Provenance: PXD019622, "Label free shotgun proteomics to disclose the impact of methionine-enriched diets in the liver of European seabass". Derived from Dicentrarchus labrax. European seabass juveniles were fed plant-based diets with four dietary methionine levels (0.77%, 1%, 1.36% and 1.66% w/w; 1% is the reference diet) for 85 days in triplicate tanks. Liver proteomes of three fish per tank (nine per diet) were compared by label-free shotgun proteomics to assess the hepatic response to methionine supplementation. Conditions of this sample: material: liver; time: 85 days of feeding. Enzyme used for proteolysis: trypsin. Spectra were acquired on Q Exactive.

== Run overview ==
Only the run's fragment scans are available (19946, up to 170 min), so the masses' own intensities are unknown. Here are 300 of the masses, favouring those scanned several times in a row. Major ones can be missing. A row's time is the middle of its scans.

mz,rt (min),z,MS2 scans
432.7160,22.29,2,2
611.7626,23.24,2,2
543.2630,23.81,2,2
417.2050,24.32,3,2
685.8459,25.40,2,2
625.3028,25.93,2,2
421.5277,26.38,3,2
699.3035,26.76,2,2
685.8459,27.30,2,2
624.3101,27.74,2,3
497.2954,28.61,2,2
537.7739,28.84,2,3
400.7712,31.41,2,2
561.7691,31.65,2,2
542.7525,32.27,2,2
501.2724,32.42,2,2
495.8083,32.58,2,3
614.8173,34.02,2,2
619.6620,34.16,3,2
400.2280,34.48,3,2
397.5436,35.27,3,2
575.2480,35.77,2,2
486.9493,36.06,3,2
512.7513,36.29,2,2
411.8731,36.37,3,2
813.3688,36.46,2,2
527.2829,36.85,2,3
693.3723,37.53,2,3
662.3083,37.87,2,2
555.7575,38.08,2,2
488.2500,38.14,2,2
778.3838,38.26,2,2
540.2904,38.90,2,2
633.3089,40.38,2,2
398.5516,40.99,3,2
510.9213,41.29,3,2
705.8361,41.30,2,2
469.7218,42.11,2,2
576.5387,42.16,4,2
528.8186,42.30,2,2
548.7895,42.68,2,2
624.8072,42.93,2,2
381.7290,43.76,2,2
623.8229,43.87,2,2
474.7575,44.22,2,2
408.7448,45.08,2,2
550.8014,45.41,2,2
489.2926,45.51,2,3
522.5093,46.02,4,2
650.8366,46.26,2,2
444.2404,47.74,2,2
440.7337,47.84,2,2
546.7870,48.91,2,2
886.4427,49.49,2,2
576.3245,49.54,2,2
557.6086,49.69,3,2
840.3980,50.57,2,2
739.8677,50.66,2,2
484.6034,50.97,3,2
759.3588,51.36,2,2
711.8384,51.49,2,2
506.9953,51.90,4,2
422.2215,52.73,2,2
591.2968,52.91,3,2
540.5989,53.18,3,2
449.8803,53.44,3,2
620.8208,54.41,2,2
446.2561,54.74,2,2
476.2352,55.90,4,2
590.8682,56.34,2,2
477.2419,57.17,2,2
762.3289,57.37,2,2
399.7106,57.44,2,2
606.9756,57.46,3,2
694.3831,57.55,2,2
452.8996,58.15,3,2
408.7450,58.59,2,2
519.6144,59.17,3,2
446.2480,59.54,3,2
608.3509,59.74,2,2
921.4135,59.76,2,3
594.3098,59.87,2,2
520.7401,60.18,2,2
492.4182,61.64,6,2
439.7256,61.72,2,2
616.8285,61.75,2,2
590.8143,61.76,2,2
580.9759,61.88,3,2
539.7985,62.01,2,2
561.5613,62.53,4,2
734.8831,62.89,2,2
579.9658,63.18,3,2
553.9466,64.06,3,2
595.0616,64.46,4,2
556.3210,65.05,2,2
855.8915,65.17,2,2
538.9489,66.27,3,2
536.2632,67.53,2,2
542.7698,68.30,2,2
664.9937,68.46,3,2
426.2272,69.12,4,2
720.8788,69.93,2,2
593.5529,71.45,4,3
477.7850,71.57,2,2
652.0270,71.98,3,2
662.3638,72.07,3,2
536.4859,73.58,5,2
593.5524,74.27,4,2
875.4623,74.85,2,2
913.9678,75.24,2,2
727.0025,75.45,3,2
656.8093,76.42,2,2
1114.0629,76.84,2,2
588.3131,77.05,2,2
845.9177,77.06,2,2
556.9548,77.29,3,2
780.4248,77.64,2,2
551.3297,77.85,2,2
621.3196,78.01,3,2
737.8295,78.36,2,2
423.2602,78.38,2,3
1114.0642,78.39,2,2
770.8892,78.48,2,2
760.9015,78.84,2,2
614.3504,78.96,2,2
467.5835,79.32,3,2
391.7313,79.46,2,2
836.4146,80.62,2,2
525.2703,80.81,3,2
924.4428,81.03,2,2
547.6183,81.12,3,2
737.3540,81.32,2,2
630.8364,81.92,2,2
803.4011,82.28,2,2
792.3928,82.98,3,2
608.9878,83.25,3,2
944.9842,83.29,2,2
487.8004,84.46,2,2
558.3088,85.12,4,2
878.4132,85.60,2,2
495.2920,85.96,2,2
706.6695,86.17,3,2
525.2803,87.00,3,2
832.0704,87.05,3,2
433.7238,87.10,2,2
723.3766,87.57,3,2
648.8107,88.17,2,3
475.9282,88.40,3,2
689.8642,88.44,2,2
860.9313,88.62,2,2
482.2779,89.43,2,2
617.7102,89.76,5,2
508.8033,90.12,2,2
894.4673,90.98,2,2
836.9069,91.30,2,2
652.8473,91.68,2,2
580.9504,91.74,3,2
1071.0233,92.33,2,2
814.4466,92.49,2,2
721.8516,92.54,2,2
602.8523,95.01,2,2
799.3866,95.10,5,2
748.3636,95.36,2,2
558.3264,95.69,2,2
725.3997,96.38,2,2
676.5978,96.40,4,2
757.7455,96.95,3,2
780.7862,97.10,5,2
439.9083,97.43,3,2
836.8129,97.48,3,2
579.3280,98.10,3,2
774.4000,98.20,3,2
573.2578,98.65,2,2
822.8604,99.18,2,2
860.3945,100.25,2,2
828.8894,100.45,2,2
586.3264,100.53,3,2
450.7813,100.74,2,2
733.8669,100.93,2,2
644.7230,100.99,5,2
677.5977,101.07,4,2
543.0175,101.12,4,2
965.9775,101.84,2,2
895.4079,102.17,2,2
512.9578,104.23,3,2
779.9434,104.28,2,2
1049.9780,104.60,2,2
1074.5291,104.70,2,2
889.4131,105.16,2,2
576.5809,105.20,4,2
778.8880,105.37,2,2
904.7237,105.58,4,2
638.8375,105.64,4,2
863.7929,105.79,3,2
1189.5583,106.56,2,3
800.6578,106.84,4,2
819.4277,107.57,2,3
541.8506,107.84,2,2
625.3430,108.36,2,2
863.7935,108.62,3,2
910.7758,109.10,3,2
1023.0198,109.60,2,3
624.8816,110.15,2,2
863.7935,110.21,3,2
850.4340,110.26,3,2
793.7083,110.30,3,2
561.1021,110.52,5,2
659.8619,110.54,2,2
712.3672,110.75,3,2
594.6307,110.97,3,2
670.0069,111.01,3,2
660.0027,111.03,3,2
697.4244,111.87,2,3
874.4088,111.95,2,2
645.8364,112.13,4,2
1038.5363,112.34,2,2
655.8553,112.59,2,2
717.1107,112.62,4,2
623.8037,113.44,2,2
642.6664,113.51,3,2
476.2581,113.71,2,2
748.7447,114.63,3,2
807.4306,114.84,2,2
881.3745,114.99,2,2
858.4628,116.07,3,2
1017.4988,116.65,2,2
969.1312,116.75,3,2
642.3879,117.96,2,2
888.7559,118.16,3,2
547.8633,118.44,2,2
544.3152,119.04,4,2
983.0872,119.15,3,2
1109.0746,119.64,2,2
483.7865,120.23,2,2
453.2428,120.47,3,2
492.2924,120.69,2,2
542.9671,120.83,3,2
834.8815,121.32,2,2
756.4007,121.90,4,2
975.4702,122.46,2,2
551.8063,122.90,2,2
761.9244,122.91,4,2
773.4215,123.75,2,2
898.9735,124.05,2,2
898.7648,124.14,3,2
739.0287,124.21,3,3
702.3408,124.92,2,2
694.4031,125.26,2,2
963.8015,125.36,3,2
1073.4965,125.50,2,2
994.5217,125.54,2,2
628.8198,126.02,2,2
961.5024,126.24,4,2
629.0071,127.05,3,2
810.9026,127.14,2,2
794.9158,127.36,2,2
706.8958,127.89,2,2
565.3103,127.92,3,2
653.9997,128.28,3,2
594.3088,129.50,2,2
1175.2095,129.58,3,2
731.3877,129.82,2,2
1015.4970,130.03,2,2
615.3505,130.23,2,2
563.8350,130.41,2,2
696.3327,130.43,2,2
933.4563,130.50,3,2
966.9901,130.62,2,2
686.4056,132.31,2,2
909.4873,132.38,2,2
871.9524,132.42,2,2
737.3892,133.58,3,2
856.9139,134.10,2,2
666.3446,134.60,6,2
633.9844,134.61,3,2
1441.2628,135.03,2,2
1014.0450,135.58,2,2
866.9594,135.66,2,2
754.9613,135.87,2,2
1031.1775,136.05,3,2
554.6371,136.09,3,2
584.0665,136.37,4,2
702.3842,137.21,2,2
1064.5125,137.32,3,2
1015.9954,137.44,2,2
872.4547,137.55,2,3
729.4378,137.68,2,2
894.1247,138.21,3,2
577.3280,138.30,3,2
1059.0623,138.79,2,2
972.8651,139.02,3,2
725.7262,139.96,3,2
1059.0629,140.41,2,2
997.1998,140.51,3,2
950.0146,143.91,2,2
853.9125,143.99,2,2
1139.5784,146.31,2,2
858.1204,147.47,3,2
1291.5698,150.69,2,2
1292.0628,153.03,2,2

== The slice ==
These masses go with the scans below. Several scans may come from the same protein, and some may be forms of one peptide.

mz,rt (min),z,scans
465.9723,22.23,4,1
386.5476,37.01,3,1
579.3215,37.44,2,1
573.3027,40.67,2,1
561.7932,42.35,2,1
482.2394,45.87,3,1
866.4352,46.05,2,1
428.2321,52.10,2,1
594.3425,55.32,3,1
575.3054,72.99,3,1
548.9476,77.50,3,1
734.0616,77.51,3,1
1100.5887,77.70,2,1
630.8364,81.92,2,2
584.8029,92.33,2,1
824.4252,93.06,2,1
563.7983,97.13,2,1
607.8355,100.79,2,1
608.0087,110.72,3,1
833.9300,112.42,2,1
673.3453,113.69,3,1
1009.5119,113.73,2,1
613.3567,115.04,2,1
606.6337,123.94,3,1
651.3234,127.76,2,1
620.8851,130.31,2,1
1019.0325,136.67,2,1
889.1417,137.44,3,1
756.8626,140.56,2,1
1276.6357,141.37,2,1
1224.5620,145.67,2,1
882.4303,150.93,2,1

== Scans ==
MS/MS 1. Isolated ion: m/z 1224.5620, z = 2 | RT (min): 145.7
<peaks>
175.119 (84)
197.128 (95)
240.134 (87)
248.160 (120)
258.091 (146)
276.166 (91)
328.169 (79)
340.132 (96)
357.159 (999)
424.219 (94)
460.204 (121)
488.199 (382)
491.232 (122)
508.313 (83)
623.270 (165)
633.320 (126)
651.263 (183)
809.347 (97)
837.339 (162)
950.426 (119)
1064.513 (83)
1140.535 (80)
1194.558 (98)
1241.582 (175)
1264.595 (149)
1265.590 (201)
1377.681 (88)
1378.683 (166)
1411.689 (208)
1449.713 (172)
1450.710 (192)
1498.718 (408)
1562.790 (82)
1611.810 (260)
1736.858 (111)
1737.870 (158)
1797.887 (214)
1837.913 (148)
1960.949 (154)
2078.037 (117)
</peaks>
Explained peaks:
- 357.16: b3
- 1498.72: y13
- 488.20: b4
- 1611.81: y14
- 1797.89: y15
- 1411.69: y12
- 651.26: b5
- 1241.58: y10
- 623.27: a5
- 837.34: b6
- 1960.95: y16
- 258.09: b2
- 491.23: internal-PVMY
- 460.20: a4
- 248.16: y2
- 950.43: b7
- 809.35: a6
- 197.13: internal-PV
- 508.31: y4
- 1140.54: y9
- 328.17: internal-PVM
Putative peptide: C[Carbamidomethyl]PVMYWLSGLTC[Carbamidomethyl]TEQNFITK (confidence 90%)

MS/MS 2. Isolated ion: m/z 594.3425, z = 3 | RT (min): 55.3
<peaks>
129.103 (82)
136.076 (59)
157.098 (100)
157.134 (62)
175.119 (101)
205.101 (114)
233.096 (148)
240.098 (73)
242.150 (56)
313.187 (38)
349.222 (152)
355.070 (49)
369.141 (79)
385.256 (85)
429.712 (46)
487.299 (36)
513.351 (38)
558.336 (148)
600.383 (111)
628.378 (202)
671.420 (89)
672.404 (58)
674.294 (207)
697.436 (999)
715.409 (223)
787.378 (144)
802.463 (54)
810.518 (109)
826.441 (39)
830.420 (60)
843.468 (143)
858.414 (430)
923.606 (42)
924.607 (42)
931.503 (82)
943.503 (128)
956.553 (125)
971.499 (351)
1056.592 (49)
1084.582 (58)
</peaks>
Explained peaks:
- 697.44: y6
- 858.41: b7
- 971.50: b8
- 674.29: b5
- 349.22: y6++
- 787.38: b6
- 943.50: a8
- 600.38: y5
- 810.52: y7
- 175.12: y1
- 385.26: y3
- 830.42: a7
- 1084.58: b9
- 1056.59: a9
- 429.71: b7++
- 924.61: y8 iso1
- 923.61: y8
- 313.19: internal-PSK
- 513.35: y4
Putative peptide: RVC[Carbamidomethyl]EEIAIIPSKPLR (confidence 99%)

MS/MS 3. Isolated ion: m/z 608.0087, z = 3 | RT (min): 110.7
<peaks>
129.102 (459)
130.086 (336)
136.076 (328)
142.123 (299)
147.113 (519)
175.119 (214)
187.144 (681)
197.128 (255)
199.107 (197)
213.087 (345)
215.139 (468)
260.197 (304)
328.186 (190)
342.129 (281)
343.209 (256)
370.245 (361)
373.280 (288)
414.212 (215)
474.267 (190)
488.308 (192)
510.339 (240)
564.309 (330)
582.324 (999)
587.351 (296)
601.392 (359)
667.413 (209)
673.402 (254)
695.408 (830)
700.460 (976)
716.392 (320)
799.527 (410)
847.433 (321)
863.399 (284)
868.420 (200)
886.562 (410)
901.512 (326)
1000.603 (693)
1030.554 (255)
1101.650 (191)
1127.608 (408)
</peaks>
Explained peaks: no assignments
Putative peptide: none found
Several fragments fit a peptide of similar m/z: LTNSVVLDILK (2+), giving y1 147.11, b2 215.14, y2 260.20, y3 373.28, y4 488.31, y5 601.39, y6 700.46, y7 799.53, y8 886.56, y9 1000.60, y10 1101.65

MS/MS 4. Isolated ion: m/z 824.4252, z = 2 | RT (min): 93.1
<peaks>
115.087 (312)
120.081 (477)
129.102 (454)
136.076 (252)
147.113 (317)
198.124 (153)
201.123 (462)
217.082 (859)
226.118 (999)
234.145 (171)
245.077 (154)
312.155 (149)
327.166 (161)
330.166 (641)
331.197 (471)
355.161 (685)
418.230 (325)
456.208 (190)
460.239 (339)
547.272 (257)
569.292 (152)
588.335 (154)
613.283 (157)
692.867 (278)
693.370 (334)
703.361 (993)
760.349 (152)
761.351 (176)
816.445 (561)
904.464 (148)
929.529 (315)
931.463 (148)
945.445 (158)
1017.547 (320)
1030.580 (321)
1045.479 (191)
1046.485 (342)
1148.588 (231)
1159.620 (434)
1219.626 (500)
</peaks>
Explained peaks:
- 217.08: b2
- 330.17: b3
- 1219.63: y10
- 129.10: y1-H2O
- 1017.55: y8
- 147.11: y1
- 1148.59: y9
- 312.16: b3-H2O
- 904.46: y7
Putative peptide: SELVAMLEEEELKK (confidence 99%)

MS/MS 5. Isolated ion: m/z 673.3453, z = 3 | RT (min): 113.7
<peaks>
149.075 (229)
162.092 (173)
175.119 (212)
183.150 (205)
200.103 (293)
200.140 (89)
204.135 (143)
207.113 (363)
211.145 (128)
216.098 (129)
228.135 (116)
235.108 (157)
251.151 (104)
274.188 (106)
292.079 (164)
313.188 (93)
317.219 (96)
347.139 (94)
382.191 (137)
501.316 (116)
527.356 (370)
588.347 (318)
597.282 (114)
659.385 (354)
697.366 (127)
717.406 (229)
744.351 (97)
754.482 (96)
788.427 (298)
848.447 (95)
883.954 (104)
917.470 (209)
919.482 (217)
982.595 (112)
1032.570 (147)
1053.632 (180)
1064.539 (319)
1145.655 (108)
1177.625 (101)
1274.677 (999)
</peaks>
Explained peaks:
- 1274.68: y11
- 207.11: a2
- 659.39: y6
- 1064.54: y9
- 588.35: y5
- 788.43: y7
- 175.12: y1
- 917.47: y8
- 183.15: internal-PI-CO
- 235.11: b2
- 382.19: internal-MLH
- 216.10: internal-SQ
- 211.15: internal-PI
- 697.37: y12-H2O++
- 228.14: internal-NI
- 501.32: y4
- 274.19: y2
- 251.15: internal-LH
- 883.95: y15-NH3++
- 1177.63: y10
- 744.35: b6
- 347.14: internal-SQM
- 200.14: internal-NI-CO
Putative peptide: FSQMLHPIFEEASNIVR (confidence 99%)

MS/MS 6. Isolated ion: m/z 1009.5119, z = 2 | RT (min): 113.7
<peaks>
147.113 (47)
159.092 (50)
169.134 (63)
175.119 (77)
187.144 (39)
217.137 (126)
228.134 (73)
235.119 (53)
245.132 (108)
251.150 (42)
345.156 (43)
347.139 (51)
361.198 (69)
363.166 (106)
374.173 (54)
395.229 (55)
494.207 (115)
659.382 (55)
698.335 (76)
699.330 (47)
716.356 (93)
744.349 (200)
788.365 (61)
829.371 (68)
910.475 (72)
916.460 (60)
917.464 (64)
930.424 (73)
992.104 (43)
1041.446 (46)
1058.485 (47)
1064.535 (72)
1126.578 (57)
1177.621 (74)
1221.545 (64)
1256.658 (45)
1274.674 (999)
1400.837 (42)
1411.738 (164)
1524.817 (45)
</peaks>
Same neutral mass as scan 5, at another charge and at about the same time. Recurring here: that scan's b6, y1, y6, y8, y9, y10 and y11.
Explained peaks:
- 1274.67: y11
- 744.35: b6
- 1411.74: y12
- 217.14: internal-ML-CO
- 494.21: b4
- 245.13: internal-ML
- 363.17: b3
- 716.36: a6
- 175.12: y1
- 1177.62: y10
- 228.13: internal-NI
- 1064.54: y9
- 917.46: y8
- 659.38: y6
- 235.12: internal-HP
- 347.14: internal-SQM
- 1524.82: y13
- 1256.66: y11-H2O
- 345.16: b3-H2O
- 251.15: internal-LH
Putative peptide: FSQMLHPIFEEASNIVR (confidence 99%)

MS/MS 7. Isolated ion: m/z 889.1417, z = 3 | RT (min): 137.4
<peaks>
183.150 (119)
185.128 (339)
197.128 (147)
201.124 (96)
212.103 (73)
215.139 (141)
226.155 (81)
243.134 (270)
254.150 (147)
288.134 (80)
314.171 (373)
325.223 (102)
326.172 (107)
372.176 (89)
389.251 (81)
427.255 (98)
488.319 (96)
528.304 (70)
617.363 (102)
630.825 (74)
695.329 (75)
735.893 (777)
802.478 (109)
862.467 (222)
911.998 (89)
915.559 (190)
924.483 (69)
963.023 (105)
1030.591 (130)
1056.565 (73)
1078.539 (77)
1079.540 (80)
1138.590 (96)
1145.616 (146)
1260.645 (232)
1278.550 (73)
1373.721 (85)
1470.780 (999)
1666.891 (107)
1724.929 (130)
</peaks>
Explained peaks:
- 1470.78: y13
- 735.89: y13++
- 314.17: b3
- 185.13: b2
- 243.13: internal-LE
- 1260.65: y11
- 862.47: y16++
- 915.56: y8
- 197.13: internal-PV
- 254.15: internal-VGP
- 1145.62: y10
- 215.14: internal-IT
- 1030.59: y9
- 802.48: y7
- 1666.89: y15
- 326.17: internal-PID
- 617.36: y5
- 427.26: b4
- 201.12: internal-TV
- 488.32: y4
- 912.00: y17++
- 372.18: internal-ELE
- 1373.72: y12
- 389.25: y3
- 288.13: internal-WT
- 630.83: y11++
- 924.48: b8-H2O
Putative peptide: ALELEWTVGPVPIDDDLGKEVITR (confidence 99%)

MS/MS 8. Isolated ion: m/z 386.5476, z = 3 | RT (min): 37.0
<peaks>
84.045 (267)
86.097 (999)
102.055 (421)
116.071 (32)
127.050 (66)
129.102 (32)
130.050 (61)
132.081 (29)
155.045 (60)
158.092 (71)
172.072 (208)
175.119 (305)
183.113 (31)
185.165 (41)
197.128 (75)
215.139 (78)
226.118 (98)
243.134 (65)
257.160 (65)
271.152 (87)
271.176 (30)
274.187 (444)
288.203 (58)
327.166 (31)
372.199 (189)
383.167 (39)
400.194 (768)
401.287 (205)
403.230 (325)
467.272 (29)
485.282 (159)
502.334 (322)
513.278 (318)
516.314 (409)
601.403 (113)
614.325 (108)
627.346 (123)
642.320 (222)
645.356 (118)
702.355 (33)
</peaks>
Explained peaks:
- 86.10: immonium L/I
- 400.19: b4
- 274.19: y2
- 102.06: immonium E
- 516.31: y4
- 403.23: y3
- 513.28: b5
- 175.12: y1
- 84.05: immonium E-H2O
- 642.32: b6
- 372.20: a4
- 485.28: a5
- 627.35: y5-H2O
- 645.36: y5
- 614.33: a6
- 271.15: b3
- 215.14: internal-EL-CO
- 158.09: y1-NH3
- 257.16: y2-NH3
- 243.13: internal-EL
- 383.17: b4-NH3
Putative peptide: RGGELELEVR (confidence 99%)

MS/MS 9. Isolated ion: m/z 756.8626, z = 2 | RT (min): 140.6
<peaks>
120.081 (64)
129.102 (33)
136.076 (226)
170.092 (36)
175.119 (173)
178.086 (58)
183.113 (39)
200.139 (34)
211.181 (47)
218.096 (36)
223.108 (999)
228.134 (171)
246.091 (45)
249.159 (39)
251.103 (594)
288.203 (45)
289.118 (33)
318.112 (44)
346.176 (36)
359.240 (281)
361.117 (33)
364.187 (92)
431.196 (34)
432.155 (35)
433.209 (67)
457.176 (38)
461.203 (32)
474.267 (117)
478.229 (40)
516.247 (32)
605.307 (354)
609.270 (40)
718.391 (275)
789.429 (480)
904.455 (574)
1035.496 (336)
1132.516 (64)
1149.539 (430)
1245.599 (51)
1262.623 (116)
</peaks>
Explained peaks:
- 223.11: a2
- 251.10: b2
- 904.46: y8
- 789.43: y7
- 1149.54: y10
- 605.31: y5
- 1035.50: y9
- 359.24: y3
- 718.39: y6
- 136.08: immonium Y
- 175.12: y1
- 228.13: internal-LN
- 474.27: y4
- 1262.62: y11
- 364.19: b3
- 1132.52: y10-NH3
- 1245.60: y11-NH3
- 246.09: internal-NM
- 288.20: y2
- 318.11: internal-MDA
- 609.27: b5
- 478.23: b4
- 218.10: internal-NM-CO
- 346.18: b3-H2O
- 432.16: internal-NMDA
- 431.20: internal-MDAI
- 200.14: internal-LN-CO
- 361.12: internal-NMD
- 461.20: b4-NH3
Putative peptide: SYLNMDAIMDAIR (confidence 99%)

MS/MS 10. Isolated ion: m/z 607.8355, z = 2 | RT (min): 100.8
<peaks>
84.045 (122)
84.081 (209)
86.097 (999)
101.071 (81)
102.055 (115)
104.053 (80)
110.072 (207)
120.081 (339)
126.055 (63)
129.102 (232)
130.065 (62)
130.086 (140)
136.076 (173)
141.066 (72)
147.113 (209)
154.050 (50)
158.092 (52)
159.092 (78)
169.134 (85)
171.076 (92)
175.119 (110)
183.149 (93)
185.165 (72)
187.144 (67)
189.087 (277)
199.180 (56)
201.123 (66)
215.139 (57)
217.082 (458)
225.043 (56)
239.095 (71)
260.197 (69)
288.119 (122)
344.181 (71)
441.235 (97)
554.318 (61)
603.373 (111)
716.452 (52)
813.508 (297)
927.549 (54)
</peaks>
Explained peaks:
- 86.10: immonium L/I
- 217.08: b2
- 813.51: y7
- 189.09: a2
- 129.10: y1-H2O
- 147.11: y1
- 84.08: immonium K-NH3
- 130.09: y1-NH3
- 288.12: b3
- 84.05: immonium E-H2O
- 102.06: immonium E
- 603.37: y5
- 441.24: internal-PLTE
- 344.18: internal-LTE
- 260.20: y2
- 187.14: internal-LT-CO
- 554.32: internal-PLTEI
- 215.14: internal-LT
- 927.55: y8
- 716.45: y6
Putative peptide: SEANPLTEILK (confidence 99%)

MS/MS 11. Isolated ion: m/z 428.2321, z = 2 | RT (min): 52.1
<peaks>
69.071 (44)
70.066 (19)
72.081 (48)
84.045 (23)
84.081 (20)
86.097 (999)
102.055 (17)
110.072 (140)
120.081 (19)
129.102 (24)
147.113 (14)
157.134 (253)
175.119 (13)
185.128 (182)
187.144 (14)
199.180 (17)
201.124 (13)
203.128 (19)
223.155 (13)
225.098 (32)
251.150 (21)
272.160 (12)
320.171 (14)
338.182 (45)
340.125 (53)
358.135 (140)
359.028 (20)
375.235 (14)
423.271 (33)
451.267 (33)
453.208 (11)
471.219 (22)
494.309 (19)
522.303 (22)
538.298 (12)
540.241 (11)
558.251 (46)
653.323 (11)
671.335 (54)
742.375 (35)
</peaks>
Explained peaks:
- 86.10: immonium L/I
- 157.13: a2
- 185.13: b2
- 110.07: immonium H
- 358.14: y3
- 671.34: y6
- 340.13: y3-H2O
- 558.25: y5
- 338.18: internal-SLH
- 742.38: y7
- 451.27: internal-LSLH
- 225.10: internal-HS
- 471.22: y4
- 251.15: internal-LH
- 320.17: internal-SLH-H2O
- 223.16: internal-LH-CO
- 201.12: internal-LS
- 272.16: internal-ALS
- 453.21: y4-H2O
- 653.32: y6-H2O
- 540.24: y5-H2O
Putative peptide: IALSLHSD (confidence 99%)

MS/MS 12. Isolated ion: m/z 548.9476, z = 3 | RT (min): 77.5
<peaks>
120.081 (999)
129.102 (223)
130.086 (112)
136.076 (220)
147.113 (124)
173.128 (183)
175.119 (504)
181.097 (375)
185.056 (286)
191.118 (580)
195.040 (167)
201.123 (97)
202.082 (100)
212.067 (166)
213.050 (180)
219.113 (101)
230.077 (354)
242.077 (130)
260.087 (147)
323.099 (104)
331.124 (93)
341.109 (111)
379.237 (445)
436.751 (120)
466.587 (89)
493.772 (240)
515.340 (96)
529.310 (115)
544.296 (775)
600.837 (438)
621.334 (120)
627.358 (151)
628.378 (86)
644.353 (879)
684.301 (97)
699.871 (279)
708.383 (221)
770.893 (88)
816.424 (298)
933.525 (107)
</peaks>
Explained peaks:
- 644.35: y11++
- 544.30: y9++
- 175.12: y1
- 379.24: y6++
- 600.84: y10++
- 230.08: b2
- 699.87: y12-NH3++
- 493.77: y8++
- 708.38: y12++
- 173.13: internal-SL-CO
- 213.05: b2-NH3
- 212.07: b2-H2O
- 627.36: y5-NH3
- 436.75: y7++
- 341.11: b3-NH3
- 202.08: a2
- 201.12: internal-SL
- 515.34: y4
- 331.12: internal-TND
Putative peptide: DNQSLTNDIEALRR (confidence 99%)

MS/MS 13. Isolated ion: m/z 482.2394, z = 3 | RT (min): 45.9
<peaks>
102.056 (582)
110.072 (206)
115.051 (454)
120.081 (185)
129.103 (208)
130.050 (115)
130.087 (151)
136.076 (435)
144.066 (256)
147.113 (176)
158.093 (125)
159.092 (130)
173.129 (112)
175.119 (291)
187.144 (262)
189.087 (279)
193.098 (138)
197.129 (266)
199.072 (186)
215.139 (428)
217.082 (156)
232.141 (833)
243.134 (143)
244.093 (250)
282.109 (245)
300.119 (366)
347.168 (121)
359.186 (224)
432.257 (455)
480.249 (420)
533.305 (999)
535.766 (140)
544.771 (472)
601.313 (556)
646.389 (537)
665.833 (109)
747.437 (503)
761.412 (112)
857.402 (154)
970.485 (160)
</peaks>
Explained peaks:
- 232.14: y2
- 102.06: immonium E
- 601.31: y10++
- 544.77: y9++
- 115.05: b2
- 480.25: y8++
- 175.12: y1
- 244.09: b3
- 359.19: y6++
- 535.77: y9-H2O++
- 158.09: y1-NH3
- 347.17: y3
- 665.83: y11++
Putative peptide: GGELELEVRDDGR (confidence 99%)

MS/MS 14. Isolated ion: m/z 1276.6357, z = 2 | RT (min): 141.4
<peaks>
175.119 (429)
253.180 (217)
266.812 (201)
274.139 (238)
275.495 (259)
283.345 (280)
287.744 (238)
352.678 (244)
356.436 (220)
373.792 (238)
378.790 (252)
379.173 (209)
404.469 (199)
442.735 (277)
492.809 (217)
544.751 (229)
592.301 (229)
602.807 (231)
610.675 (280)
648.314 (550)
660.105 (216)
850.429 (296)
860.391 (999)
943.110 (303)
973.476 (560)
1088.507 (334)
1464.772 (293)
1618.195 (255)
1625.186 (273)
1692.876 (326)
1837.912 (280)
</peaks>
Explained peaks:
- 860.39: y7
- 973.48: y8
- 648.31: y5
- 175.12: y1
- 1088.51: y9
- 1692.88: b16
- 1464.77: b14
- 1837.91: y16
- 274.14: b3
Putative peptide: SVSVDLNHDASLLIDIPDALC[Carbamidomethyl]ER (confidence 90%)

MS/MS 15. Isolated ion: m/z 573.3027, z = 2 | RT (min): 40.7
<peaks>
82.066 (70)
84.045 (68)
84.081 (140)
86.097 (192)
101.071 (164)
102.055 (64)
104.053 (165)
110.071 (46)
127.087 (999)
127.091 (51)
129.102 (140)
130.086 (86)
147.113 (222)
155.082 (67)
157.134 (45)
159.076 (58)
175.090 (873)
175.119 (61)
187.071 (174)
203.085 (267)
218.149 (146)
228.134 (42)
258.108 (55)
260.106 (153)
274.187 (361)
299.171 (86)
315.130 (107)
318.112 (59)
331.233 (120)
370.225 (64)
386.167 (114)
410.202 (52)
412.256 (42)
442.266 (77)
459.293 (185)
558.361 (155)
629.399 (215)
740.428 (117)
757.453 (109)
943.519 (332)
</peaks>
Explained peaks:
- 175.09: a2
- 943.52: y9
- 203.09: b2
- 147.11: y1
- 629.40: y6
- 86.10: immonium L/I
- 459.29: y4
- 187.07: internal-GE
- 104.05: immonium M
- 101.07: immonium Q
- 558.36: y5
- 260.11: b3
- 218.15: y2
- 129.10: y1-H2O
- 84.08: immonium K-NH3
- 331.23: y3
- 740.43: y7-NH3
- 386.17: internal-GEQA
- 757.45: y7
- 315.13: internal-GEQ
- 299.17: internal-QAV
- 130.09: y1-NH3
- 442.27: y4-NH3
- 84.05: immonium E-H2O
- 102.06: immonium E
- 318.11: internal-MGE
- 159.08: internal-GE-CO
- 258.11: internal-EQ
- 412.26: internal-AVQL
- 228.13: internal-VQ
Putative peptide: AMGEQAVQLAK (confidence 99%)

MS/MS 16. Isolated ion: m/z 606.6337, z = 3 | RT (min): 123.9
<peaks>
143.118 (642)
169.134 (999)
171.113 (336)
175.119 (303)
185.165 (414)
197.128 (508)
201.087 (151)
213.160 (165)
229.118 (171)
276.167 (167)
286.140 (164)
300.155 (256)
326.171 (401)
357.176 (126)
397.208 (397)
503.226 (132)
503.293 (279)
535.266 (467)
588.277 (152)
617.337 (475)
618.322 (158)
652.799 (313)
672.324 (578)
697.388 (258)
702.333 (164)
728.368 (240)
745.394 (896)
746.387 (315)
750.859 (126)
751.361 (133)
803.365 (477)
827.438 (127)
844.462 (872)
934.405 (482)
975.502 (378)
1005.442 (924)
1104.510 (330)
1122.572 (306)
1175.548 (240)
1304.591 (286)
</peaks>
Explained peaks:
- 169.13: internal-PV-CO
- 1005.44: y8
- 143.12: a2
- 672.32: y5
- 197.13: internal-PV
- 934.41: y7
- 803.37: y6
- 535.27: y4
- 326.17: internal-PVE
- 397.21: internal-PVEA
- 171.11: b2
- 1104.51: y9
- 652.80: y11++
- 175.12: y1
- 1304.59: y11
- 300.16: internal-VEA
- 1175.55: y10
- 229.12: internal-VE
- 702.33: y12++
- 588.28: y10++
- 201.09: internal-EA
- 751.36: y13++ iso1
- 503.23: y8++
- 750.86: y13++
Putative peptide: GLFPVEAVAMMHSIC[Carbamidomethyl]R (confidence 99%)
Probable second peptide in the scan: IVGDLAQFMVQNNLTR (3+), giving b2 213.16, y2 276.17, y4 503.29, y5 617.34, b7 697.39, y6 745.39, b8 844.46, b9 975.50, y9 1122.57

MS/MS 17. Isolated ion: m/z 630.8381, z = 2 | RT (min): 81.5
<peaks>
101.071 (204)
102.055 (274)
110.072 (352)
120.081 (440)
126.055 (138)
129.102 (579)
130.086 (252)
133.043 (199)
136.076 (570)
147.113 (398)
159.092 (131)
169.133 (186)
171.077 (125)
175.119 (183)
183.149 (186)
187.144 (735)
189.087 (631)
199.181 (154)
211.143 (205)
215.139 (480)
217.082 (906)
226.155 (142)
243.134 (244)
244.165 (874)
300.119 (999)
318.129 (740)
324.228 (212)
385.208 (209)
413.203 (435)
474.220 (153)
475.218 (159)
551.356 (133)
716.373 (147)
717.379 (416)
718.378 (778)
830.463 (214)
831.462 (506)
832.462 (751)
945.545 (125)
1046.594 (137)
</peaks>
Explained peaks: no assignments
Putative peptide: unassigned

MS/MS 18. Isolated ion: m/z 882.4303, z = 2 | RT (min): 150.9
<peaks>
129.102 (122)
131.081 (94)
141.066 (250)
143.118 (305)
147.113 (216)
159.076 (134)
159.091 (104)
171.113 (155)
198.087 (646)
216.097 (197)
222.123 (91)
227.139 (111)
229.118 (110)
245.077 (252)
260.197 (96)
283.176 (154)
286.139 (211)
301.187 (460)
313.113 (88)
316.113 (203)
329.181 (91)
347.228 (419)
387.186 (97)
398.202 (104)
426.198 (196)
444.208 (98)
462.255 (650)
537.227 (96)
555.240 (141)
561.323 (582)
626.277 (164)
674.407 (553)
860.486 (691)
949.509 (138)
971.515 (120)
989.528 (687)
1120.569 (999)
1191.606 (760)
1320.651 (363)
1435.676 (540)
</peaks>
Explained peaks:
- 1120.57: y9
- 1191.61: y10
- 860.49: y7
- 989.53: y8
- 462.26: y4
- 198.09: b3-H2O
- 561.32: y5
- 674.41: y6
- 1435.68: y12
- 301.19: a4
- 347.23: y3
- 1320.65: y11
- 143.12: internal-GL-CO
- 245.08: internal-DE
- 141.07: b2-H2O
- 147.11: y1
- 286.14: internal-GLD
- 316.11: internal-DEA
- 216.10: b3
- 426.20: b5-H2O
- 626.28: b7-H2O
- 171.11: internal-GL
- 555.24: b6-H2O
- 159.08: b2
- 129.10: y1-H2O
- 971.52: y8-H2O
- 229.12: internal-LD
- 159.09: immonium W
- 444.21: b5
- 387.19: internal-TGLD
- 260.20: y2
- 131.08: a2
- 329.18: b4
Putative peptide: GTGLDEAMEWLVDSLK (confidence 99%)

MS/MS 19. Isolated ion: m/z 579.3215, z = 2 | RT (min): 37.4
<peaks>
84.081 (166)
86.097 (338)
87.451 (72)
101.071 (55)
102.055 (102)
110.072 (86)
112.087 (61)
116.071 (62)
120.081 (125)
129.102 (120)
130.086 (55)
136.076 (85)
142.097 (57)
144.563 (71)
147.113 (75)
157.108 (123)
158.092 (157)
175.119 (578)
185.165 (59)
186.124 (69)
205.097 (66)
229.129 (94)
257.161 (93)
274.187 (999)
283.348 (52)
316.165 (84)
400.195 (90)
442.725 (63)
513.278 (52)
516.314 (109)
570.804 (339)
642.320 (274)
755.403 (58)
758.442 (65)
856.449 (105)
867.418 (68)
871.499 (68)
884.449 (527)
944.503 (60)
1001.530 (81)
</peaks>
Same neutral mass as scan 8, in a different charge state and at about the same time. Recurring here: scan 8's b4, b5, b6, y1, y2 and y4.
Explained peaks:
- 274.19: y2
- 175.12: y1
- 884.45: b8
- 570.80: parent-NH3++
- 86.10: immonium L/I
- 642.32: b6
- 158.09: y1-NH3
- 157.11: y1-H2O
- 516.31: y4
- 856.45: a8
- 102.06: immonium E
- 257.16: y2-NH3
- 400.20: b4
- 1001.53: y9
- 867.42: b8-NH3
- 758.44: y6
- 442.73: b8++
- 112.09: immonium R-NH3
- 944.50: y8
- 755.40: b7
- 513.28: b5
Putative peptide: RGGELELEVR (confidence 90%)

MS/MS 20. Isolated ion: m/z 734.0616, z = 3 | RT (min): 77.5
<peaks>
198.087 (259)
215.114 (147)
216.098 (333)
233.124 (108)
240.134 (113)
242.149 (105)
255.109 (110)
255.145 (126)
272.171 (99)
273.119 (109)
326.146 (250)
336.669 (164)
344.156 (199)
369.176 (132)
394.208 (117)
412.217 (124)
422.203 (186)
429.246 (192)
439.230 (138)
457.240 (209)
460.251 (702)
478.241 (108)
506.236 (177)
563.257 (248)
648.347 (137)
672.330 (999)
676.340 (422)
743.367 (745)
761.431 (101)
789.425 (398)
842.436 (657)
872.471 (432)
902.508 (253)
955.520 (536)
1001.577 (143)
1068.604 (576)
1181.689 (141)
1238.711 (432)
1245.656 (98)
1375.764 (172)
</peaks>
Explained peaks:
- 672.33: y6
- 743.37: y7
- 460.25: y4
- 842.44: y8
- 1068.60: y10
- 955.52: y9
- 872.47: y17++
- 1238.71: y12
- 216.10: b3
- 198.09: b3-H2O
- 326.15: b4-H2O
- 563.26: internal-PAAEHG
- 457.24: b5
- 344.16: b4
- 429.25: a5
- 506.24: internal-PAAEH
- 1375.76: y13
- 336.67: y6++
- 1181.69: y11
- 439.23: b5-H2O
- 369.18: internal-PAAE
- 255.15: y2-NH3
- 240.13: internal-PAA
- 255.11: internal-GSQ-H2O
- 273.12: internal-GSQ
- 242.15: internal-QL
- 272.17: y2
- 1245.66: b13
Putative peptide: AGSQLPAAEHGIIIVAPDTSPR (confidence 99%)

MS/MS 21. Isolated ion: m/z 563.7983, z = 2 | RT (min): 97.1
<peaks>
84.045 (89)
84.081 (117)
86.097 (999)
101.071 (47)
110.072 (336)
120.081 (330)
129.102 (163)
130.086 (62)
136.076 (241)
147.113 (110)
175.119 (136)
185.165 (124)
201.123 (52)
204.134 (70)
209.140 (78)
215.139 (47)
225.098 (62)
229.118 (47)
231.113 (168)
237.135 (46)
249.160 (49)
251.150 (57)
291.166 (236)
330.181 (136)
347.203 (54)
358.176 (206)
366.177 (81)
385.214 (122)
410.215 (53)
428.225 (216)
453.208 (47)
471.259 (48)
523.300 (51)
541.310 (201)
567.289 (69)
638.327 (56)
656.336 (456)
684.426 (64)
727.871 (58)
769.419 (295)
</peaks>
Explained peaks:
- 86.10: immonium L/I
- 656.34: y6
- 110.07: immonium H
- 120.08: immonium F
- 769.42: y7
- 291.17: y3
- 428.23: y4
- 358.18: b3
- 541.31: y5
- 231.11: a2
- 129.10: y1-H2O
- 330.18: a3
- 385.21: y7++
- 84.08: immonium K-NH3
- 147.11: y1
- 84.05: a1
- 366.18: internal-DLH
- 204.13: y2
- 225.10: internal-HS
- 130.09: y1-NH3
- 251.15: internal-LH
- 638.33: y6-H2O
- 410.22: y4-H2O
- 201.12: internal-LD-CO
- 523.30: y5-H2O
- 471.26: b4
- 453.21: internal-DLHS
- 229.12: internal-LD
- 101.07: immonium Q
Putative peptide: [Gln->pyro-Glu]-QFVLDLHSGK (confidence 99%)

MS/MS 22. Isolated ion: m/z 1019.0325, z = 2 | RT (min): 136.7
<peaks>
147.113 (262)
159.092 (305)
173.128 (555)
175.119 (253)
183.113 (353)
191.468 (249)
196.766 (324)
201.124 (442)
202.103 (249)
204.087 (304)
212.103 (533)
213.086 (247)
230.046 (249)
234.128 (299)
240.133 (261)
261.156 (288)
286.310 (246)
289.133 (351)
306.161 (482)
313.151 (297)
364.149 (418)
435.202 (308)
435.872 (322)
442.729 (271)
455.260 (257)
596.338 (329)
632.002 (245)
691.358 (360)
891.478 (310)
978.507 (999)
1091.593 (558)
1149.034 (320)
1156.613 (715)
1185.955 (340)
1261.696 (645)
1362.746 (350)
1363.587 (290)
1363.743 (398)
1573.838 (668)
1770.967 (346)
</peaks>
Explained peaks:
- 978.51: y9
- 1261.70: y12
- 1091.59: y10
- 173.13: a2
- 201.12: b2
- 364.15: internal-TFD
- 1363.74: y13 iso1
- 691.36: y6
- 183.11: b2-H2O
- 1362.75: y13
- 891.48: y8
- 147.11: y1
Putative peptide: VTFDPDTGLLSSLSNLETK (confidence 90%)

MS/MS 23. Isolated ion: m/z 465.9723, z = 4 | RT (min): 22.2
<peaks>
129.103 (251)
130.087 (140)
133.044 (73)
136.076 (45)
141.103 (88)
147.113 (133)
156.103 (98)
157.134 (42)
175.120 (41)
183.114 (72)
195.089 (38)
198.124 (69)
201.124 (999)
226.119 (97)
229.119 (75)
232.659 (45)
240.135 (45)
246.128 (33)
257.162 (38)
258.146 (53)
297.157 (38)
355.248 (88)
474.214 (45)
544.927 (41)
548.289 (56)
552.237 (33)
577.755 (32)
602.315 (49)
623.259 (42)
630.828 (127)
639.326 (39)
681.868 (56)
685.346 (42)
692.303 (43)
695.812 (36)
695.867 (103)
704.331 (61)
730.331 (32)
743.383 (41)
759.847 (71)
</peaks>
Explained peaks:
- 201.12: a2
- 129.10: y1-H2O
- 130.09: y1-NH3
- 147.11: y1
- 226.12: internal-PQ
- 229.12: b2
- 133.04: immonium C(cam)
- 759.85: y12-NH3++
- 198.12: internal-PQ-CO
- 704.33: y11++
- 548.29: y4
- 258.15: y2-NH3
- 692.30: internal-PQAEEH
- 685.35: y5
- 544.93: y13+++
- 257.16: y2-H2O
- 297.16: internal-PQA
- 695.81: y11-NH3++
Putative peptide: DIPQAEEHQQHC[Carbamidomethyl]LQK (confidence 90%)

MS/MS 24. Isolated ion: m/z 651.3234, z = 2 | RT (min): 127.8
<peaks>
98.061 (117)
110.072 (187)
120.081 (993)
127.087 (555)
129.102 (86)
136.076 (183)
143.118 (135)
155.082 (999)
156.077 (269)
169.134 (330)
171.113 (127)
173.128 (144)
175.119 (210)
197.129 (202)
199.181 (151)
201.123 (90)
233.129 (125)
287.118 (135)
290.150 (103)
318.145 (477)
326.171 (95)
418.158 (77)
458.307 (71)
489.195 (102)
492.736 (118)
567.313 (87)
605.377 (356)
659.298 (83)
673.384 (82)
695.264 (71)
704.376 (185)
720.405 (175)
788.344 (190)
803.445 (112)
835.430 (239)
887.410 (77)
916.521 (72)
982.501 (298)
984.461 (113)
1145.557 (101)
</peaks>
Relative to scan 16, the neutral mass is about 516.25 Da lighter. Shared peaks include that scan's b2. Shifted by that mass: scan 16's y5 to 156.08 (y1 here), y6 to 287.12 (y2 here), y7 to 418.16 (y3 here), y8 to 489.20 (y4 here), y10 to 659.30 (y6 here).
Explained peaks:
- 120.08: immonium F
- 156.08: y1
- 788.34: y7
- 110.07: immonium H
- 287.12: y2
- 143.12: a2
- 171.11: b2
- 492.74: y9++
- 984.46: y9
- 489.20: y4
- 326.17: internal-PVE
- 567.31: internal-PVEAVA
- 659.30: y6
- 418.16: y3
- 887.41: y8
Putative peptide: GLFPVEAVAMMH (confidence 99%)

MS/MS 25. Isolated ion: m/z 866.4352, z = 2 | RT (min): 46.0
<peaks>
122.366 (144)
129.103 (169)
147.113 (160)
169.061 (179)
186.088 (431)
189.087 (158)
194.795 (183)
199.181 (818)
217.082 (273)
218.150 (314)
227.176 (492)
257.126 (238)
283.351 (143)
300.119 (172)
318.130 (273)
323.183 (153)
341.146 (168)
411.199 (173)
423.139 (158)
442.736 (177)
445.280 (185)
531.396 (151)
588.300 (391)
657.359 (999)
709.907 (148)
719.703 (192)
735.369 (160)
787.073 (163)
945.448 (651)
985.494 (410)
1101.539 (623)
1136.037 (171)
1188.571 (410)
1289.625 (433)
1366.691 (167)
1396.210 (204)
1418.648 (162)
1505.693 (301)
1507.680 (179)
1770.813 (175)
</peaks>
Explained peaks:
- 657.36: y6
- 199.18: a2
- 945.45: y8
- 1101.54: y10
- 227.18: b2
- 1289.63: y12
- 1188.57: y11
- 218.15: y2
- 1505.69: y14
- 217.08: internal-SE
- 318.13: internal-SET
- 445.28: y4
- 300.12: internal-SET-H2O
- 129.10: y1-H2O
- 341.15: internal-QPD
- 147.11: y1
- 189.09: internal-TS
Putative peptide: LISETSGVC[Carbamidomethyl]QPDQVAK (confidence 99%)

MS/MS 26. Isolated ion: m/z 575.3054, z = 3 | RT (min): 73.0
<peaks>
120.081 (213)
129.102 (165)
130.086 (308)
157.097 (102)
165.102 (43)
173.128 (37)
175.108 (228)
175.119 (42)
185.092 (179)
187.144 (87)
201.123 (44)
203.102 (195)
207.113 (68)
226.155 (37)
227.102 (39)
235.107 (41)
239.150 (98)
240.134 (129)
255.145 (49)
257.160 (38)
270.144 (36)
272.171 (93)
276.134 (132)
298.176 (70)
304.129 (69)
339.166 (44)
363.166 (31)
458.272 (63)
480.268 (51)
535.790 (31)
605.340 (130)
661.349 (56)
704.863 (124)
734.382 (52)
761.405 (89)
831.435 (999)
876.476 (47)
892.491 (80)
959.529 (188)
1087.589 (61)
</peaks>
Explained peaks:
- 831.44: y7
- 175.11: a2
- 120.08: immonium F
- 203.10: b2
- 959.53: y8
- 185.09: b2-H2O
- 276.13: internal-FQ
- 605.34: y5
- 704.86: y12++
- 272.17: y2
- 761.41: y13++
- 298.18: b3-H2O
- 207.11: internal-SF-CO
- 458.27: y4
- 1087.59: y9
- 661.35: y11++
- 734.38: y6
- 480.27: y8++
- 255.15: y2-NH3
- 201.12: internal-LS
- 175.12: y1
- 235.11: internal-SF
- 227.10: internal-PE
- 257.16: internal-QK
- 173.13: internal-LS-CO
- 226.16: internal-KP
- 363.17: internal-SFQ
- 535.79: y9-NH3++
Putative peptide: TTLSSFQKPEFSVPR (confidence 99%)

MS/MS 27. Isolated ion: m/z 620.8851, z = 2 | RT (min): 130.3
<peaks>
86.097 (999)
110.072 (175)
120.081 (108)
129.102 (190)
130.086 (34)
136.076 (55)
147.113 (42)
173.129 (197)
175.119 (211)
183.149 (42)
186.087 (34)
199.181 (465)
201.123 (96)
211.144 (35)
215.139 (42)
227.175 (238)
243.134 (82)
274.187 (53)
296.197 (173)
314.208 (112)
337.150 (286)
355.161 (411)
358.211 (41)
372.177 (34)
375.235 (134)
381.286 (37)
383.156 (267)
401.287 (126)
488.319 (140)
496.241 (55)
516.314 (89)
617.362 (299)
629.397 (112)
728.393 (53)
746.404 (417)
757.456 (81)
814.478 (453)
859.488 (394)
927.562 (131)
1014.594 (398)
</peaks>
Explained peaks:
- 86.10: immonium L/I
- 199.18: a2
- 814.48: y7
- 1014.59: y9
- 227.18: b2
- 175.12: y1
- 173.13: internal-LS-CO
- 296.20: b3-H2O
- 927.56: y8
- 401.29: y3
- 629.40: y5
- 314.21: b3
- 201.12: internal-LS
- 516.31: y4
- 757.46: y6
- 186.09: internal-GQ
Putative peptide: LLSLGQLDLLR (confidence 99%)

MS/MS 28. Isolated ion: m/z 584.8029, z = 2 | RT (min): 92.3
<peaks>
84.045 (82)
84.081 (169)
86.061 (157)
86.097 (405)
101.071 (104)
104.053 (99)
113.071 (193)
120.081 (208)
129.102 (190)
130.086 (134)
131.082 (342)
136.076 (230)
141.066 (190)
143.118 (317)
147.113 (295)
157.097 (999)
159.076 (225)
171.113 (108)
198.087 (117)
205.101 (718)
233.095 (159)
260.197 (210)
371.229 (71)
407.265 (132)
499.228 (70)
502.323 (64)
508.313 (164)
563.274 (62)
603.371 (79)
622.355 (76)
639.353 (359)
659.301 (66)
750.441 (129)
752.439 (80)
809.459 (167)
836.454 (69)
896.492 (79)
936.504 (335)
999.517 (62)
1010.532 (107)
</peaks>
Explained peaks:
- 205.10: internal-MT-CO
- 86.10: immonium L/I
- 639.35: y5
- 131.08: a2
- 143.12: internal-GI-CO
- 147.11: y1
- 159.08: b2
- 260.20: y2
- 120.08: immonium F
- 129.10: y1-H2O
- 141.07: b2-H2O
- 84.08: immonium K-NH3
- 809.46: y7
- 508.31: y4
- 233.10: internal-MT
- 130.09: y1-NH3
- 407.27: y3
- 198.09: b3-H2O
- 171.11: internal-GI
- 1010.53: y10
- 104.05: immonium M
- 752.44: y6
- 896.49: y8
Putative peptide: GTGGSGIMTFLK (confidence 99%)

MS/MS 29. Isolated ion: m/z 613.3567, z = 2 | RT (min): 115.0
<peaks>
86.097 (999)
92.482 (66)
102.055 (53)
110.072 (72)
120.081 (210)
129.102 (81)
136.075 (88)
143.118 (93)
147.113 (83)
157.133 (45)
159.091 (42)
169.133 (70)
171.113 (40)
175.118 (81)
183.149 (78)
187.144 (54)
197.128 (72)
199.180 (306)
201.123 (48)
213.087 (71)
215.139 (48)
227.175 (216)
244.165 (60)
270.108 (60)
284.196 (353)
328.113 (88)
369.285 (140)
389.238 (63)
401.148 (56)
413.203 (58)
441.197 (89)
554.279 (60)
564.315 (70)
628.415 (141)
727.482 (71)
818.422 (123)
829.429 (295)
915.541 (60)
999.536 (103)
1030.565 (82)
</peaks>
Explained peaks:
- 86.10: immonium L/I
- 284.20: b3
- 199.18: a2
- 829.43: y7
- 227.18: b2
- 999.54: y9
- 143.12: internal-LG-CO
- 441.20: internal-IPDD
- 328.11: internal-PDD
- 147.11: y1
- 129.10: y1-H2O
- 213.09: internal-PD
- 389.24: y3
- 554.28: internal-PDDII
- 102.06: immonium E
- 171.11: internal-LG
Putative peptide: LLGIPDDIIEK (confidence 99%)

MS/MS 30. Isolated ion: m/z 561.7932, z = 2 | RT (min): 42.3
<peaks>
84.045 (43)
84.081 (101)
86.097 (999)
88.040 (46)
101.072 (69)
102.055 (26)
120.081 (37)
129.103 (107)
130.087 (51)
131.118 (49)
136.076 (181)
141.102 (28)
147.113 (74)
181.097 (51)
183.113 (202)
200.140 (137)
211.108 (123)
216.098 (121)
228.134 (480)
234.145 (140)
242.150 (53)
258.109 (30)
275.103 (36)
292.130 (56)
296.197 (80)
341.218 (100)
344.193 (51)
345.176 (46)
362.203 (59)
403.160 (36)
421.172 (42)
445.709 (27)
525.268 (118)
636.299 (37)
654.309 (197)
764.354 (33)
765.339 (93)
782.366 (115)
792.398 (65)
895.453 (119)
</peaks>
Explained peaks: no assignments
Putative peptide: no peptide assigned

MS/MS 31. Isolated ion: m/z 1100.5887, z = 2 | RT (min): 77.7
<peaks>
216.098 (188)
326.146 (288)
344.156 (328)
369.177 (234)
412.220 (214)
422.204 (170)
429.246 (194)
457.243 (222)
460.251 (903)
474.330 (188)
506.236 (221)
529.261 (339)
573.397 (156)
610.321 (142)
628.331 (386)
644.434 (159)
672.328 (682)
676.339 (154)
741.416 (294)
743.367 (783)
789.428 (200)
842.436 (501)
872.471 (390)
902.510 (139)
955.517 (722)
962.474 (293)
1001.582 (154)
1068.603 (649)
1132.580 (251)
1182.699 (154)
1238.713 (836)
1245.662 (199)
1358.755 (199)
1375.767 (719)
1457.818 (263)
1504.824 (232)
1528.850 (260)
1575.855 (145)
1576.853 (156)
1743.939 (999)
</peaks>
Same neutral mass as scan 20, at another charge and at about the same time. The peaks in common include scan 20's y6, y7, y8, y9, y10, y12, y13 and y17++.
Explained peaks:
- 1743.94: y17
- 460.25: y4
- 1238.71: y12
- 743.37: y7
- 955.52: y9
- 1375.77: y13
- 672.33: y6
- 1068.60: y10
- 842.44: y8
- 872.47: y17++
- 344.16: b4
- 962.47: b10
- 326.15: b4-H2O
- 1457.82: b15
- 1528.85: b16
- 1132.58: b12
- 369.18: internal-PAAE
- 1504.82: y14
- 457.24: b5
- 506.24: internal-PAAEH
- 1245.66: b13
- 1358.76: b14
- 429.25: a5
- 216.10: b3
- 1576.85: y15 iso1
- 1575.86: y15
Putative peptide: AGSQLPAAEHGIIIVAPDTSPR (confidence 99%)

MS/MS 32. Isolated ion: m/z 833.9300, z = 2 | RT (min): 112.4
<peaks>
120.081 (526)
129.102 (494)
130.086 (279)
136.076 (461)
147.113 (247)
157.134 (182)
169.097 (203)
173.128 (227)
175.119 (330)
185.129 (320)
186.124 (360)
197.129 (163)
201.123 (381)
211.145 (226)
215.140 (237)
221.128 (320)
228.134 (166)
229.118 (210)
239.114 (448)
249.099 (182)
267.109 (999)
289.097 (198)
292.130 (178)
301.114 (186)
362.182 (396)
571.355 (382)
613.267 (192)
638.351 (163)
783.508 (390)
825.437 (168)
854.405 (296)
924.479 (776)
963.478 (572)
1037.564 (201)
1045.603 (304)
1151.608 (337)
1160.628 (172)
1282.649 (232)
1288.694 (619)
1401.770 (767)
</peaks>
Explained peaks:
- 924.48: y8
- 120.08: immonium F
- 1151.61: y10
- 175.12: y1
- 185.13: b2
- 1282.65: y11
- 1037.56: y9
- 613.27: b6-NH3
- 157.13: a2
Putative peptide: IAAEMNLSETAFITR (confidence 90%)

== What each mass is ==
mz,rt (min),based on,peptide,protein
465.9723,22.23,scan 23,DIPQAEEHQQHC[Carbamidomethyl]LQK,Sorting nexin 5 (A0A8C4DFI5)
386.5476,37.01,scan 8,RGGELELEVR,Phenazine biosynthesis like protein domain containing (A0A8P4KPN2)
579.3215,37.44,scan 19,RGGELELEVR,Phenazine biosynthesis like protein domain containing (A0A8P4KPN2)
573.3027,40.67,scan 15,AMGEQAVQLAK,pcca
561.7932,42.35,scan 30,unassigned,-
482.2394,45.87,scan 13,GGELELEVRDDGR,Phenazine biosynthesis like protein domain containing (A0A8P4KPN2)
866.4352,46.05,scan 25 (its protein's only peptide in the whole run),LISETSGVC[Carbamidomethyl]QPDQVAK,3-dehydrosphinganine reductase (A0A8C4EMS4) (rests on one peptide)
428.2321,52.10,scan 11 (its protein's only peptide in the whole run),IALSLHSD,gm2a (rests on one peptide)
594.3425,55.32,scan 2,RVC[Carbamidomethyl]EEIAIIPSKPLR,Small ribosomal subunit protein eS17 (A0A8C4I140)
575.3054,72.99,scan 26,TTLSSFQKPEFSVPR,Sorting nexin 5 (A0A8C4DFI5)
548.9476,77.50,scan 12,DNQSLTNDIEALRR,calcoco2
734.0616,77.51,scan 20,AGSQLPAAEHGIIIVAPDTSPR,esd
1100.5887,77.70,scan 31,AGSQLPAAEHGIIIVAPDTSPR,esd
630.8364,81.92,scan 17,unassigned,-
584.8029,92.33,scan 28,GTGGSGIMTFLK,ido1
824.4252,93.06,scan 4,SELVAMLEEEELKK,ADP-ribosylation factor-like protein 1 (A0A8P4GPJ9)
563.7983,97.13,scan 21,[Gln->pyro-Glu]-QFVLDLHSGK,erp44
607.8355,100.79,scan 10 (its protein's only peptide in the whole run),SEANPLTEILK,Splicing factor 45 (A0A8P4KKI3) (rests on one peptide)
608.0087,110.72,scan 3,unassigned,-
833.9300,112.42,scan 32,IAAEMNLSETAFITR,Phenazine biosynthesis like protein domain containing (A0A8P4KPN2)
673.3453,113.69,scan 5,FSQMLHPIFEEASNIVR,erp44
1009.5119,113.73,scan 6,FSQMLHPIFEEASNIVR,erp44
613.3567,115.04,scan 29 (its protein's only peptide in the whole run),LLGIPDDIIEK,"Fatty acid-binding protein, liver-type (A0A8C4GV48) (rests on one peptide)"
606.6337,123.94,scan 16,GLFPVEAVAMMHSIC[Carbamidomethyl]R,pklr
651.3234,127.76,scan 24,GLFPVEAVAMMH,pklr
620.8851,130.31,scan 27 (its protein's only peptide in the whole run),LLSLGQLDLLR,polr3f (rests on one peptide)
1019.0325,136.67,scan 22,VTFDPDTGLLSSLSNLETK,Alpha-mannosidase (A0A8C4GJ94)
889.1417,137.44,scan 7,ALELEWTVGPVPIDDDLGKEVITR,Alpha-mannosidase (A0A8C4GJ94)
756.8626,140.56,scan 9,SYLNMDAIMDAIR,pcca
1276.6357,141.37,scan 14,SVSVDLNHDASLLIDIPDALC[Carbamidomethyl]ER,Sorting nexin 5 (A0A8C4DFI5)
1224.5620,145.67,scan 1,C[Carbamidomethyl]PVMYWLSGLTC[Carbamidomethyl]TEQNFITK,esd
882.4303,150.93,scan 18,GTGLDEAMEWLVDSLK,ADP-ribosylation factor-like protein 1 (A0A8P4GPJ9)

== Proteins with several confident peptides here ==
- Scans 1, 20 and 31: 2 peptides of S-formylglutathione hydrolase (esd, A0A8P4K8E5). These scans cover residues 57-98 of its 294 residues.
- Scans 4 and 18: 2 peptides of ADP-ribosylation factor-like protein 1 (A0A8P4GPJ9). These scans cover residues 288-301 and 346-361 of its 364 residues.
- Scans 5, 6 and 21: 2 peptides of Endoplasmic reticulum protein 44 (erp44, A0A8P4G6L3). These scans cover residues 61-77 and 347-356 of its 410 residues.
- Scans 7 and 22: 2 peptides of Alpha-mannosidase (A0A8C4GJ94). These scans cover residues 605-623 and 701-724 of its 997 residues.
- Scans 8, 13, 19 and 32: 3 peptides of Phenazine biosynthesis like protein domain containing (LOC127351116, A0A8P4KPN2). These scans cover residues 42-56 and 261-274 of its 291 residues.
- Scans 9 and 15: 2 peptides of Propionyl-CoA carboxylase alpha chain, mitochondrial (pcca, A0A8C4IAB3). These scans cover residues 79-91 and 274-284 of its 687 residues.
- Scans 14, 23 and 26: 3 peptides of Sorting nexin 5 (A0A8C4DFI5). These scans cover residues 73-95, 106-120 and 388-402 of its 457 residues.
- Scans 16 and 24: 2 peptides of Pyruvate kinase (pklr, A0A8C4GJQ6). These scans cover residues 414-429 of its 577 residues.